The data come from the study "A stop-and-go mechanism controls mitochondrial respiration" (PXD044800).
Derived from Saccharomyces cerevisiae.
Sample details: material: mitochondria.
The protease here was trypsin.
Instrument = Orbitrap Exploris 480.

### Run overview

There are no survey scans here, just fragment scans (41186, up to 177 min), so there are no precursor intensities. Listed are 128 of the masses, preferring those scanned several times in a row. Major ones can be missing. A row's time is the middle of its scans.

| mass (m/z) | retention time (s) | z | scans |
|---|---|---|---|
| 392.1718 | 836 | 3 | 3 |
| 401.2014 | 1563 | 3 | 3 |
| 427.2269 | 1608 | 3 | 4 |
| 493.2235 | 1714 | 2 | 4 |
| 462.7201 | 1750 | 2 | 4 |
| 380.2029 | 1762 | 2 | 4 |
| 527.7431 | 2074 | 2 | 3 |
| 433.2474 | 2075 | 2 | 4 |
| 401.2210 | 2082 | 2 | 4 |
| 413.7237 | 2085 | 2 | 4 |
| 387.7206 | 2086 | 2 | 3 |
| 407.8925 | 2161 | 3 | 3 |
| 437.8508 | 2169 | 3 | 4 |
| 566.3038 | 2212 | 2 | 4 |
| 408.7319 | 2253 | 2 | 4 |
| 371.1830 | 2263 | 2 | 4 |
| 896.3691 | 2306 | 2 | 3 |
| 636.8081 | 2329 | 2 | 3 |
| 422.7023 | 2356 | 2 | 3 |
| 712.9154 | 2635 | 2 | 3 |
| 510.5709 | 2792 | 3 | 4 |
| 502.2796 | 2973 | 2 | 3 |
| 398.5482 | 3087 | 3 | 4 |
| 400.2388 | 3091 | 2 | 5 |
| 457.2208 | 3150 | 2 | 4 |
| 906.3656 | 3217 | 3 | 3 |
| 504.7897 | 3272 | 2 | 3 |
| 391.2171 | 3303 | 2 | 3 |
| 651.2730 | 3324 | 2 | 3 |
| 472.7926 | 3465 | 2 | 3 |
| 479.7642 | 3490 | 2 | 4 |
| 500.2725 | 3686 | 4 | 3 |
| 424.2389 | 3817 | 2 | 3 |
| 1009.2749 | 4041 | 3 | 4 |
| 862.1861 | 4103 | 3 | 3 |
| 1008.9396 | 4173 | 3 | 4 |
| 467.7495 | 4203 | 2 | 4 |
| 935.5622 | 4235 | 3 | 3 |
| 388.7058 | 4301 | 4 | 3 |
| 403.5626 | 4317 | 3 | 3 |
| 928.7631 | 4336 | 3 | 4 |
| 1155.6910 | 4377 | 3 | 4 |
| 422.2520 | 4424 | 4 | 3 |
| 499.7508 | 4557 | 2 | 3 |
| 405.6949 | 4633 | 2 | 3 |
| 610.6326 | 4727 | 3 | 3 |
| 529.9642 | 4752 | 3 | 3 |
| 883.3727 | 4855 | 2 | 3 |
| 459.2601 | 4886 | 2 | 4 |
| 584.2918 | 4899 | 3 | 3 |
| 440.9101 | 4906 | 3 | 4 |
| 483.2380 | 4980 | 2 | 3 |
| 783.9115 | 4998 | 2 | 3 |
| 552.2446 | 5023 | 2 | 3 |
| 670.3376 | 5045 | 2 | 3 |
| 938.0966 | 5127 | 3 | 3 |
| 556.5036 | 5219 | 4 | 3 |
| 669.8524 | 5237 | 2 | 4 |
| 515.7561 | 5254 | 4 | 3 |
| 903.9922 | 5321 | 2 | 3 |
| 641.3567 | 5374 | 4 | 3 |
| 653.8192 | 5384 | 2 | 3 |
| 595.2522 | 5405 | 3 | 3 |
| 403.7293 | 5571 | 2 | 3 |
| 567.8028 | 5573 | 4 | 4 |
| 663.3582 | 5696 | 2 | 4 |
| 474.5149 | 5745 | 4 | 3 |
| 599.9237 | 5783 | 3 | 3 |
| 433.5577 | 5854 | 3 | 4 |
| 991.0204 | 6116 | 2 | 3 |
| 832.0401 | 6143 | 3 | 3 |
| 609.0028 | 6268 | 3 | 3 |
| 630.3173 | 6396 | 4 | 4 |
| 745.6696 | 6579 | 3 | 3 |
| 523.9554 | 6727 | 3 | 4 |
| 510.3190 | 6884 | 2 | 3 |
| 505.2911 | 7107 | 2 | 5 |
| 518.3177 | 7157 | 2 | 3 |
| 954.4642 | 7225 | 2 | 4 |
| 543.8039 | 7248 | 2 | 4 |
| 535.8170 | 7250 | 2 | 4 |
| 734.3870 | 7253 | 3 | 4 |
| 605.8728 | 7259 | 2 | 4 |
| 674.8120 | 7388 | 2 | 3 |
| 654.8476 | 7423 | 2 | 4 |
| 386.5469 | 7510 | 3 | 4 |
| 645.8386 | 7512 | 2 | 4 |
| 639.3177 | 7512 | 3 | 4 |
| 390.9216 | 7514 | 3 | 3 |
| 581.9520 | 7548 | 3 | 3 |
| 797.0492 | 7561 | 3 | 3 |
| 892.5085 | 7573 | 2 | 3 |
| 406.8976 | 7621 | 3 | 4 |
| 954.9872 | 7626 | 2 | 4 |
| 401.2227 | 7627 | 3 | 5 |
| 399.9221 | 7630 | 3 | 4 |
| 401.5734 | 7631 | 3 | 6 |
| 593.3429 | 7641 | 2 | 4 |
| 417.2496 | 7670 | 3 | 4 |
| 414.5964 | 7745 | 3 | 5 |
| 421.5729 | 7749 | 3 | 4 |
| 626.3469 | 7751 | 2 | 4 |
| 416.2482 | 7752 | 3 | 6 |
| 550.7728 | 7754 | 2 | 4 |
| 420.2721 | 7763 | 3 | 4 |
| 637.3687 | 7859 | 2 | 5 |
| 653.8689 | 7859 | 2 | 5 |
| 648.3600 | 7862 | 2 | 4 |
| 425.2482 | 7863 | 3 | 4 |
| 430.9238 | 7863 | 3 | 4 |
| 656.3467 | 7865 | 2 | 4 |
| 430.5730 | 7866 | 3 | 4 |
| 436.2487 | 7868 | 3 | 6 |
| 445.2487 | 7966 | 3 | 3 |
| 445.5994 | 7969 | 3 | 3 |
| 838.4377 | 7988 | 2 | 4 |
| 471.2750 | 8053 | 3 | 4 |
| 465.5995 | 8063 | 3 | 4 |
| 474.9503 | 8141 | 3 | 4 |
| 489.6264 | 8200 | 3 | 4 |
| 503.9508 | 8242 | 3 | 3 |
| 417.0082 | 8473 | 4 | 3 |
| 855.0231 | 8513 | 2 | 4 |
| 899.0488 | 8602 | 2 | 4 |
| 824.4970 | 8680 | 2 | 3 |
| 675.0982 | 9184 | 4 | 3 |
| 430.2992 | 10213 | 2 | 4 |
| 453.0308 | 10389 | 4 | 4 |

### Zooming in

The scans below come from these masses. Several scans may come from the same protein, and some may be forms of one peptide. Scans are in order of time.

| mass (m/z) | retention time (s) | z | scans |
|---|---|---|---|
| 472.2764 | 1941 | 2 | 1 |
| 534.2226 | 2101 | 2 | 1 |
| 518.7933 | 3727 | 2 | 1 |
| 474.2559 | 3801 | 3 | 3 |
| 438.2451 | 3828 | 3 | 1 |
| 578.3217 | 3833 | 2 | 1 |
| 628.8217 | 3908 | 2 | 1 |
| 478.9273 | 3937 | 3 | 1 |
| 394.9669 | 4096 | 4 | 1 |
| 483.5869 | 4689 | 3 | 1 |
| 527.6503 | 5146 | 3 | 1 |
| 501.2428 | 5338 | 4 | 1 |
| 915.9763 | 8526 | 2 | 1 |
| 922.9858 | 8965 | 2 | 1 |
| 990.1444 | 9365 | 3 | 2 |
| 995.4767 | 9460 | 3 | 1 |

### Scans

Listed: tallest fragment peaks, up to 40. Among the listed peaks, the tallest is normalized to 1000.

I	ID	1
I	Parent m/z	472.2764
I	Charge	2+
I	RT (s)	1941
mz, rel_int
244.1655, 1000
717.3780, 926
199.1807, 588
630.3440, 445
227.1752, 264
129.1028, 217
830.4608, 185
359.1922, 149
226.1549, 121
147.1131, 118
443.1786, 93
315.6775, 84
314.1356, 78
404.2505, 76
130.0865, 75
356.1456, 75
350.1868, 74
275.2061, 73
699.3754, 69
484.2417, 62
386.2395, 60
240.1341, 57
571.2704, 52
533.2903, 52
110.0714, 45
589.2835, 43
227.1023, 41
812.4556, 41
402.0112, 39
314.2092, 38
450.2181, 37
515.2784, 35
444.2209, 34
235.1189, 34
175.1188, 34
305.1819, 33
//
Potential peptides:
* LLSPEEKK	0.99
Fragment annotation:
y1: 147.1131
y2: 275.2061
y3: 404.2505
y4: 533.2903
y5: 630.3440
y5++: 315.6775
y6: 717.3780
y6++: 359.1922
y7: 830.4608
b2: 227.1752
b3: 314.2092
y1-H2O: 129.1028
y1-NH3: 130.0865
y3-H2O: 386.2395
y4-H2O: 515.2784
y6-H2O: 699.3754
y6-H2O++: 350.1868
y7-H2O: 812.4556
a2: 199.1807
int. PE: 227.1023
int. SPE: 314.1356
int. PEE: 356.1456
int. SPEE: 443.1786
int. PEEK: 484.2417

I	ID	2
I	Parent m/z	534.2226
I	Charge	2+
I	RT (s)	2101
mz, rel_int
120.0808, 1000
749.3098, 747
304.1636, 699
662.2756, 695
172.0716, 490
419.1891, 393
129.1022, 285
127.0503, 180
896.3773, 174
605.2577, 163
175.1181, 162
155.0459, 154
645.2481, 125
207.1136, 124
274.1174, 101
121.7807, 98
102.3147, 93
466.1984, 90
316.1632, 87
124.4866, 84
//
Potential peptides:
* GNFSGAN(deam)DER	0.98
Fragment annotation:
y1: 175.1181
y2: 304.1636
y3: 419.1891
y5: 605.2577
y6: 662.2756
y7: 749.3098
y8: 896.3773
b2: 172.0716
y6-NH3: 645.2481
b2-NH3: 155.0459
F immonium: 120.0808

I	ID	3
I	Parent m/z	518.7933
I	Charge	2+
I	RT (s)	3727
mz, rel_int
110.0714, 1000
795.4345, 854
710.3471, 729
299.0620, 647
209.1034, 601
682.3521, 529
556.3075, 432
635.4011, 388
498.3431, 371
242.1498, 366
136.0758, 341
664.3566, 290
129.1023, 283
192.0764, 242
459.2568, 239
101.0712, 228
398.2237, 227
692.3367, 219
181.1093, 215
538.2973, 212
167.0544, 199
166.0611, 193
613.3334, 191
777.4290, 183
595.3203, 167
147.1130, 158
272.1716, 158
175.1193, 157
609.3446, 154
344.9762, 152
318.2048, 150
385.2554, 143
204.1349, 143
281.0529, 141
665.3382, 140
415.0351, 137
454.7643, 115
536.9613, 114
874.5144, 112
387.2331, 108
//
Potential peptides:
* GAILS(-h2o)GPPGTGK	0.85
Fragment annotation:
y1: 147.1130
y2: 204.1349
y5: 459.2568
y6: 556.3075
y7: 613.3334
y8: 682.3521
y9: 795.4345
y9++: 398.2237
y10++: 454.7643
b3: 242.1498
y1-H2O: 129.1023
y6-H2O: 538.2973
y7-H2O: 595.3203
y9-H2O: 777.4290
a2: 101.0712

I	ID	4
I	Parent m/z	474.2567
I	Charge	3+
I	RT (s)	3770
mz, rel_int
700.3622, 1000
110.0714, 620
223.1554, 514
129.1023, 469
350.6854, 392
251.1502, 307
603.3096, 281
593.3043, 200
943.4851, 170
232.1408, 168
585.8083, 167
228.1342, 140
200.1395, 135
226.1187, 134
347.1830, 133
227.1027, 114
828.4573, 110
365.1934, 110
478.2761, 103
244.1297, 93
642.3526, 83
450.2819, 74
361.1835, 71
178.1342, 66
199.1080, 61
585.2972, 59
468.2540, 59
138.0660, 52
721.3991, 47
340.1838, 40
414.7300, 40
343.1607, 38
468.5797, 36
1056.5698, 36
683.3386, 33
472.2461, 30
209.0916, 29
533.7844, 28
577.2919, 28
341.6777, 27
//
Potential peptides:
* HINIDKPELEGR	0.99
Fragment annotation:
y2: 232.1408
y3: 361.1835
y5: 603.3096
y6: 700.3622
y6++: 350.6854
y7: 828.4573
y7++: 414.7300
y8: 943.4851
y8++: 472.2461
y9: 1056.5698
y10++: 585.8083
y11++: 642.3526
b2: 251.1502
b3: 365.1934
b4: 478.2761
b5: 593.3043
b6: 721.3991
y5-H2O: 585.2972
y6-NH3: 683.3386
y6-H2O++: 341.6777
y10-NH3++: 577.2919
b3-H2O: 347.1830
a2: 223.1554
a4: 450.2819
prec-H2O+++: 468.2540
prec-NH3+++: 468.5797
int. PE-CO: 199.1080
int. IN-CO: 200.1395
int. PE-H2O: 209.0916
int. PE: 227.1027
int. IN: 228.1342
int. DK: 244.1297
int. PEL: 340.1838
int. NID: 343.1607
H immonium: 110.0714

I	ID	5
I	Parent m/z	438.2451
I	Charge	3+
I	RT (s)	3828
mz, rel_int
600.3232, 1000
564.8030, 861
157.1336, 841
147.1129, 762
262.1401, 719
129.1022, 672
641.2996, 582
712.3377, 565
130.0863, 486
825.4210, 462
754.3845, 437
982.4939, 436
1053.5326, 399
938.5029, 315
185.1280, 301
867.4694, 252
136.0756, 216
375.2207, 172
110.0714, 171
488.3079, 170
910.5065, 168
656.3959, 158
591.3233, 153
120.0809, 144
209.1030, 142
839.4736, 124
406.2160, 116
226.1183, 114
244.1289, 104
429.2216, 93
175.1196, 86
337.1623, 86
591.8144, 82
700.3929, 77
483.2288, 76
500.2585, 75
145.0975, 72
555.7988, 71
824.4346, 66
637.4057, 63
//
Potential peptides:
* LAGTNRPDILDK	0.99
Fragment annotation:
y1: 147.1129
y2: 262.1401
y3: 375.2207
y4: 488.3079
y6: 700.3929
y10++: 564.8030
y11++: 600.3232
b2: 185.1280
b8: 825.4210
b9: 938.5029
y1-H2O: 129.1022
y1-NH3: 130.0863
y2-H2O: 244.1289
y10-H2O++: 555.7988
y11-H2O++: 591.3233
y11-NH3++: 591.8144
a2: 157.1336
a9: 910.5065
int. GTNR: 429.2216
int. NRPD: 483.2288

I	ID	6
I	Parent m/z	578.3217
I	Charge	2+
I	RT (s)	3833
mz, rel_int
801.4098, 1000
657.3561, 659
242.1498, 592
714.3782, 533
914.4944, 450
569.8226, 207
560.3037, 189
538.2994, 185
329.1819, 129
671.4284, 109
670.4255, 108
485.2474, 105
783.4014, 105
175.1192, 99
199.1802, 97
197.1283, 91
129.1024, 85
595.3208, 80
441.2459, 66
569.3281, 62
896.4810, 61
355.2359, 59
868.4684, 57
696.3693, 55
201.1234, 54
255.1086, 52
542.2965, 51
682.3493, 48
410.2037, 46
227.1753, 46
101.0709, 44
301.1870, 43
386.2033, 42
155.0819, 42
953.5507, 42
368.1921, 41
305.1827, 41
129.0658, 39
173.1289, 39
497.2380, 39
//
Compared with scan 3, the neutral mass is about 119.06 Da heavier. Recurring here: that scan's b3. Shifted by that mass: scan 3's y8 to 801.4098 (y9 here), y9 to 914.4944 (y10 here).
Potential peptides:
* GAILSGPPGTGKT	0.99
Fragment annotation:
y3: 305.1827
y6: 560.3037
y7: 657.3561
y7++: 329.1819
y8: 714.3782
y9: 801.4098
y10: 914.4944
b2: 129.0658
b3: 242.1498
b4: 355.2359
y6-H2O: 542.2965
y8-H2O: 696.3693
y9-H2O: 783.4014
y10-H2O: 896.4810
a2: 101.0709
int. GP: 155.0819
int. LS-CO: 173.1289
int. IL-CO: 199.1802
int. LS: 201.1234
int. IL: 227.1753
int. PPGTG: 410.2037
int. PGTGK: 441.2459
int. PPGTGK: 538.2994

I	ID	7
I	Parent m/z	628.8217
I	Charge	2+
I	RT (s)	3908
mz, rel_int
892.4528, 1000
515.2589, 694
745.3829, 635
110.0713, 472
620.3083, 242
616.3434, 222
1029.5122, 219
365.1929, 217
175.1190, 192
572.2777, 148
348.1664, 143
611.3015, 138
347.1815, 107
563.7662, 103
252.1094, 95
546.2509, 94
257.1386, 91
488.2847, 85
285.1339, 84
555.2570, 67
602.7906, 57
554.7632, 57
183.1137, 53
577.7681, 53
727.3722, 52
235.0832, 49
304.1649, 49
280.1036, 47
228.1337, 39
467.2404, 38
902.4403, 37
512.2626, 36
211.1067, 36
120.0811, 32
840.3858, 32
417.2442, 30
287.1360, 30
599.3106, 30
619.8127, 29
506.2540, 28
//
Potential peptides:
* LNHFEQAIER	0.99
Fragment annotation:
y1: 175.1190
y2: 304.1649
y3: 417.2442
y4: 488.2847
y5: 616.3434
y6: 745.3829
y7: 892.4528
y8: 1029.5122
y8++: 515.2589
y9++: 572.2777
b2: 228.1337
b3: 365.1929
b4: 512.2626
y2-NH3: 287.1360
y5-NH3: 599.3106
y6-H2O: 727.3722
y8-H2O++: 506.2540
y9-NH3++: 563.7662
b2-NH3: 211.1067
b3-H2O: 347.1815
b3-NH3: 348.1664
prec-H2O++: 619.8127
prec-NH3++: 620.3083
int. NH: 252.1094
int. HF-CO: 257.1386
int. HF: 285.1339
H immonium: 110.0713
F immonium: 120.0811

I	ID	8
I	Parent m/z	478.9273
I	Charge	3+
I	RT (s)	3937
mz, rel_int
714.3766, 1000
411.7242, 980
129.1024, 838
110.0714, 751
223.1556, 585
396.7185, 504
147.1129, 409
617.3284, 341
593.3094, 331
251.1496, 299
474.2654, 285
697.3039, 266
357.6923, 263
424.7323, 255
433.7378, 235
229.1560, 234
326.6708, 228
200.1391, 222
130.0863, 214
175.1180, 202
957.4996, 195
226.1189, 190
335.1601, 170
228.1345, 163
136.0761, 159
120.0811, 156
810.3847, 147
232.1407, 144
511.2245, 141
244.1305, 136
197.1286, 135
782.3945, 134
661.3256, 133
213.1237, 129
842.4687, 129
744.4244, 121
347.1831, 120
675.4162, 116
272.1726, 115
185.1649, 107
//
Compared with scan 4, the neutral mass is about 14.01 Da heavier. The peaks in common include scan 4's b2, b5 and y2. Moved by the same mass, divided by the ion's charge: that scan's y5 to 617.3284, y6 to 714.3766, y6++ to 357.6923, y7 to 842.4687, y8 to 957.4996.
Potential peptides:
* HINIDKPE(me)LEGR	0.85
Fragment annotation:
y1: 175.1180
y2: 232.1407
y4: 474.2654
y5: 617.3284
y6: 714.3766
y6++: 357.6923
y7: 842.4687
y8: 957.4996
b2: 251.1496
b5: 593.3094
b3-H2O: 347.1831
a2: 223.1556
int. IN-CO: 200.1391
int. IN: 228.1345
int. DK: 244.1305
H immonium: 110.0714

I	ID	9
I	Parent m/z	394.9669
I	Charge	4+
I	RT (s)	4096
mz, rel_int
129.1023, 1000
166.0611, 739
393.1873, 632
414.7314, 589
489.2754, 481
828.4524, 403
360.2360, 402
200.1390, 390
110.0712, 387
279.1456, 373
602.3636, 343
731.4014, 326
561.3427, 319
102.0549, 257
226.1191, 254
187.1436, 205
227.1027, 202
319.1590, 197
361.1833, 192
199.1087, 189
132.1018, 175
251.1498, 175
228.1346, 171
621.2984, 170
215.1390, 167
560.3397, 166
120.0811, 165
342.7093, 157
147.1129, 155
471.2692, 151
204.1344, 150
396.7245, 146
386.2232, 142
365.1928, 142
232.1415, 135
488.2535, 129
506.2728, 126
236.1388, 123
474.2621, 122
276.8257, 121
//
Potential peptides:
* (fo)-HINIDKPELEGRK	0.80
Fragment annotation:
y1: 147.1129
y3: 360.2360
y4: 489.2754
y5: 602.3636
y6: 731.4014
y7: 828.4524
y7++: 414.7314
y7+++: 276.8257
y12+++: 471.2692
b1: 166.0611
b2: 279.1456
b3: 393.1873
b4: 506.2728
b5: 621.2984
b8++: 488.2535
y1-H2O: 129.1023
y4-H2O++: 236.1388
a2: 251.1498
a3: 365.1928
int. PE-CO: 199.1087
int. IN-CO: 200.1390
int. PE: 227.1027
int. IN: 228.1346
E immonium: 102.0549
H immonium: 110.0712

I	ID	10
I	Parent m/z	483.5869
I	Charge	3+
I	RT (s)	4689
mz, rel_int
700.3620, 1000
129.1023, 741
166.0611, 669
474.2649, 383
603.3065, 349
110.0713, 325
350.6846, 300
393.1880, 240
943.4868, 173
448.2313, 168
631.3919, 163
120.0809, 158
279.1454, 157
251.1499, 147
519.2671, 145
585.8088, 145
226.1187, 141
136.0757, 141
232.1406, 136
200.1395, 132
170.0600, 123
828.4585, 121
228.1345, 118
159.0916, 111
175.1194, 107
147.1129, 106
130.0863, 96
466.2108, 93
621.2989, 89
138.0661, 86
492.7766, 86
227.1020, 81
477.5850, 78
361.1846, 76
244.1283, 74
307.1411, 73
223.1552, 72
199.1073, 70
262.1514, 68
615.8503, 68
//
Against scan 4, the neutral mass is about 27.99 Da heavier. Shared peaks include scan 4's y2, y3, y5, y6, y6++, y7, y8 and y10++. Moved by the same mass: that scan's b2 to 279.1454, b3 to 393.1880, b5 to 621.2989.
Potential peptides:
* (fo)-HINIDKPELEGR	0.85
Fragment annotation:
y1: 175.1194
y2: 232.1406
y3: 361.1846
y4: 474.2649
y5: 603.3065
y6: 700.3620
y6++: 350.6846
y7: 828.4585
y8: 943.4868
y10++: 585.8088
b1: 166.0611
b2: 279.1454
b3: 393.1880
b5: 621.2989
a1: 138.0661
a2: 251.1499
prec-H2O+++: 477.5850
int. PE-CO: 199.1073
int. IN-CO: 200.1395
int. PE: 227.1020
int. IN: 228.1345
int. DK: 244.1283
H immonium: 110.0713

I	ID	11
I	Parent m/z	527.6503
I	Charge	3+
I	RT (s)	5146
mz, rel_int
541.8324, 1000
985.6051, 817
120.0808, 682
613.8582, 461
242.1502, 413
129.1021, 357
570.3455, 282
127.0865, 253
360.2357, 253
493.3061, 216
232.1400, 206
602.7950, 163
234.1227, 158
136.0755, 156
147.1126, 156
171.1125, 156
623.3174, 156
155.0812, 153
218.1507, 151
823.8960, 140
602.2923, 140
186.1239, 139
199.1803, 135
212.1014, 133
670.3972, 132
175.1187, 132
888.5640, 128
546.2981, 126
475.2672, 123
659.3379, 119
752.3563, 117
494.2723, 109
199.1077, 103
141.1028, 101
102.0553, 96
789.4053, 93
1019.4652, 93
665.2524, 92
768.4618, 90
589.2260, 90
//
Compared with scan 6, this peptide measures about 425.30 Da heavier. The peaks in common include that scan's b3. Shifted by that mass, divided by the ion's charge: scan 6's y6 to 985.6051 (y10 here), y7++ to 541.8324 (y11++ here).
Potential peptides:
* GAILSGPPGTGKTLLAK	0.99
Fragment annotation:
y1: 147.1126
y2: 218.1507
y9: 888.5640
y10: 985.6051
y10++: 493.3061
y11++: 541.8324
y12++: 570.3455
y13++: 613.8582
y14++: 670.3972
b3: 242.1502
y1-H2O: 129.1021
int. GP-CO: 127.0865
int. GP: 155.0812
int. GK: 186.1239

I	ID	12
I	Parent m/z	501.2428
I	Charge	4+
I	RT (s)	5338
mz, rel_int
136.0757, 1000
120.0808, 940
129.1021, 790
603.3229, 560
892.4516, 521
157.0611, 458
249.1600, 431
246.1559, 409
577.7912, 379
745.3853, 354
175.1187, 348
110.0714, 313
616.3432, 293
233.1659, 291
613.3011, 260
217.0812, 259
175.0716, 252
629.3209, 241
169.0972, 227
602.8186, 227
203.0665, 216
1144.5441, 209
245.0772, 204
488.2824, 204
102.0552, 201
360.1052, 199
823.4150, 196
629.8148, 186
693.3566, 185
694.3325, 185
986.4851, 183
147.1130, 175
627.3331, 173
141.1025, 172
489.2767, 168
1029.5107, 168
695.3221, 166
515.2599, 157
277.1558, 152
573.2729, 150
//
Compared with scan 7, the neutral mass is about 745.31 Da heavier. The peaks in common include scan 7's y1, y4, y5, y6, y7, y8 and y8++.
Potential peptides:
* SDEDAVKLN(deam)HFEQAIER	0.98
Fragment annotation:
y1: 175.1187
y4: 488.2824
y5: 616.3432
y6: 745.3853
y7: 892.4516
y8: 1029.5107
y8++: 515.2599
y9: 1144.5441
y10++: 629.3209
y11++: 693.3566
b2: 203.0665
a2: 175.0716
int. DED: 360.1052
E immonium: 102.0552
H immonium: 110.0714
F immonium: 120.0808

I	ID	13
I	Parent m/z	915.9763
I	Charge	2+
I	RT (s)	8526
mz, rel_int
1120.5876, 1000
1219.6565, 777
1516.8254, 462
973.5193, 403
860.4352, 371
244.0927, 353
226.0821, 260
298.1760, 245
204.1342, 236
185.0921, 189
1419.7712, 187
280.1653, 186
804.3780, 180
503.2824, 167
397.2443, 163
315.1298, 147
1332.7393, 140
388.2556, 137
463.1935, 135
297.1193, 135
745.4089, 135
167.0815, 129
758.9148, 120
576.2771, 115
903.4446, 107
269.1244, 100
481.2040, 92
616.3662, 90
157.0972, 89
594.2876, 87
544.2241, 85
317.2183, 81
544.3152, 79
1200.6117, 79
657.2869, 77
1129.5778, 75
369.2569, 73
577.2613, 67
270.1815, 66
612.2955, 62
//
Potential peptides:
* ENAPSIVFIDEIDAIGK	0.99
Fragment annotation:
y2: 204.1342
y3: 317.2183
y4: 388.2556
y5: 503.2824
y6: 616.3662
y7: 745.4089
y8: 860.4352
y9: 973.5193
y10: 1120.5876
y11: 1219.6565
y12: 1332.7393
y13: 1419.7712
y14: 1516.8254
y14++: 758.9148
b2: 244.0927
b3: 315.1298
b6: 612.2955
b2-H2O: 226.0821
b3-H2O: 297.1193
b5-H2O: 481.2040
b6-H2O: 594.2876
int. PS-CO: 157.0972
int. PS-H2O: 167.0815
int. PS: 185.0921
int. PSI-H2O: 280.1653
int. PSI: 298.1760
int. PSIV: 397.2443
int. PSIVF: 544.3152

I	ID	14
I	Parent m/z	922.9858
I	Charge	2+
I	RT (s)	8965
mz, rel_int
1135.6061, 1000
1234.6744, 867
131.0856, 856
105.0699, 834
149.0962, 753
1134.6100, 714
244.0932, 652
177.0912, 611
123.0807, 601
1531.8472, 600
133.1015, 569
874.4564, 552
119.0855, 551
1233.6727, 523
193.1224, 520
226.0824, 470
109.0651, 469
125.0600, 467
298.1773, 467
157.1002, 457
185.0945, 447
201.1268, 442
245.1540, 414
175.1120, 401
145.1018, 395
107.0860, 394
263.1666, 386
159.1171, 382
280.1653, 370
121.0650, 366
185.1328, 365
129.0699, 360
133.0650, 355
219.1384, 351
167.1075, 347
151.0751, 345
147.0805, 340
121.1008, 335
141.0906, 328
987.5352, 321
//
Potential peptides:
* ENAPSIVFIDE(me)IDAIGK	0.20
* ENAPSIVFIDEID(me)AIGK	0.10
* ENAPSIVFID(me)EIDAIGK	0.10
Fragment annotation (top candidate):
y8: 874.4564
y9: 987.5352
y10: 1134.6100
y11: 1233.6727
b2: 244.0932
b2-H2O: 226.0824
y10 isotope: 1135.6061

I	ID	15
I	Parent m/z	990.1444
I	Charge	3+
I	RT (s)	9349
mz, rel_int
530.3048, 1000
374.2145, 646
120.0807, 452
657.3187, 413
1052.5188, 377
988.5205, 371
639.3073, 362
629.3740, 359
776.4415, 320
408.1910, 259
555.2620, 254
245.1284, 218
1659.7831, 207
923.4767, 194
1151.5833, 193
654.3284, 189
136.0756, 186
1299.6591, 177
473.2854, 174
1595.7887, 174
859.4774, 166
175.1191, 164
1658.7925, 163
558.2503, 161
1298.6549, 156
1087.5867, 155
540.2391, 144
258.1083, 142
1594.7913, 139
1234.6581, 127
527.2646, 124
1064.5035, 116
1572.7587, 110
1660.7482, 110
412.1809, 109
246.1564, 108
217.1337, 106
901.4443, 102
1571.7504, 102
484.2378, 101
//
Potential peptides:
* ATAGEAGVPFYFVSGSEFVEM(ox)FVGVGAAR	0.99
Fragment annotation:
y1: 175.1191
y2: 246.1564
y4: 374.2145
y5: 473.2854
y6: 530.3048
y7: 629.3740
y8: 776.4415
y9: 923.4767
y10: 1052.5188
y11: 1151.5833
y12: 1298.6549
y15: 1571.7504
y16: 1658.7925
b7: 558.2503
b8: 657.3187
b10: 901.4443
b11: 1064.5035
y9-CH4SO: 859.4774
y10-CH4SO: 988.5205
y11-CH4SO: 1087.5867
y12-CH4SO: 1234.6581
y16-CH4SO: 1594.7913
b5-H2O: 412.1809
b7-H2O: 540.2391
b8-H2O: 639.3073
int. PF-CO: 217.1337
int. PF: 245.1284
int. AGE: 258.1083
int. PFY: 408.1910
int. PFYF: 555.2620
int. PFYFV: 654.3284
F immonium: 120.0807
Y immonium: 136.0756
y12 isotope: 1299.6591
y15 isotope: 1572.7587
y16-CH4SO isotope: 1595.7887
y16 isotope: 1659.7831

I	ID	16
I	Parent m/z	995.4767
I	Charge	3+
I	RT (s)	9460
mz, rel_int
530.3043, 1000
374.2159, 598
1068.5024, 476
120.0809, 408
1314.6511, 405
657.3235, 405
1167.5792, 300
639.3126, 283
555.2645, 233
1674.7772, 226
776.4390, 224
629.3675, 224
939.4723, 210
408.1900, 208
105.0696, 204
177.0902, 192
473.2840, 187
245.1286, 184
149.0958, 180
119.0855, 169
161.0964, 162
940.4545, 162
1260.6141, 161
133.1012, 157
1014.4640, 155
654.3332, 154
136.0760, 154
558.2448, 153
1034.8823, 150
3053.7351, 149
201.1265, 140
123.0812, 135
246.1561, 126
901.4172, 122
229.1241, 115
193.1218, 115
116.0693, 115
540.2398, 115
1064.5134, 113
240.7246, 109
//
Relative to scan 15, the neutral mass is about 16.00 Da heavier. Recurring here: that scan's b8, b11, y2, y4, y5, y6, y7 and y8. Shifted by that mass: that scan's y9 to 939.4723, y10 to 1068.5024, y11 to 1167.5792, y12 to 1314.6511, y16 to 1674.7772.
Potential peptides:
* ATAGEAGVPFYFVSGSEFVEM(diox)FVGVGAAR	0.90
Fragment annotation:
y2: 246.1561
y4: 374.2159
y5: 473.2840
y6: 530.3043
y7: 629.3675
y8: 776.4390
y9: 939.4723
y10: 1068.5024
y11: 1167.5792
y12: 1314.6511
y16: 1674.7772
b7: 558.2448
b8: 657.3235
b11: 1064.5134
b7-H2O: 540.2398
b8-H2O: 639.3126
int. PF: 245.1286
int. PFY: 408.1900
int. PFYFV: 654.3332
F immonium: 120.0809
Y immonium: 136.0760

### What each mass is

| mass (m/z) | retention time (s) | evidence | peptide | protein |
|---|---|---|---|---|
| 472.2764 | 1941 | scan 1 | LLSPEEKK | YTA12 |
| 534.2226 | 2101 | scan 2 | GNFSGAN(deam)DER | YTA12 |
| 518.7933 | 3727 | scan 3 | GAILS(-h2o)GPPGTGK | YTA12 (or a close relative) |
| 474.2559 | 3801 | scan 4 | HINIDKPELEGR | YTA12 |
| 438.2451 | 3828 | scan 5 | LAGTNRPDILDK | YTA12 |
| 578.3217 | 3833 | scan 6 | GAILSGPPGTGKT | YTA12 (or a close relative) |
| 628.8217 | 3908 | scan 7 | LNHFEQAIER | YTA12 |
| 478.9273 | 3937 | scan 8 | HINIDKPE(me)LEGR | YTA12 |
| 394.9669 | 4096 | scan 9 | (fo)-HINIDKPELEGRK (uncertain) | YTA12, if the peptide is right |
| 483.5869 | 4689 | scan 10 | (fo)-HINIDKPELEGR | YTA12 |
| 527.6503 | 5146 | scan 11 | GAILSGPPGTGKTLLAK | YTA12 (or a close relative) |
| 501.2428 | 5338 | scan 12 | SDEDAVKLN(deam)HFEQAIER | YTA12 |
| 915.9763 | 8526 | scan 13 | ENAPSIVFIDEIDAIGK | YTA12 |
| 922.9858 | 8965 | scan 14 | ENAPSIVFIDE(me)IDAIGK (only a guess) | YTA12, if the peptide is right |
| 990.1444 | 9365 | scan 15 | ATAGEAGVPFYFVSGSEFVEM(ox)FVGVGAAR | YTA12 |
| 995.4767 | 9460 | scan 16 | ATAGEAGVPFYFVSGSEFVEM(diox)FVGVGAAR | YTA12 |

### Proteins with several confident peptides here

- Scans 1, 2, 3, 4, 5, 6, 7, 8, 10, 11, 12, 13, 15 and 16: 11 peptides of Mitochondrial inner membrane m-AAA protease component YTA12 (YTA12, P40341). These scans cover residues 383-428, 438-454, 459-468, 491-502, 513-524, 574-590 and 601-608 of its 825 residues. 3 of the peptides could also come from a close relative. Scans 9 and 14 may belong here too.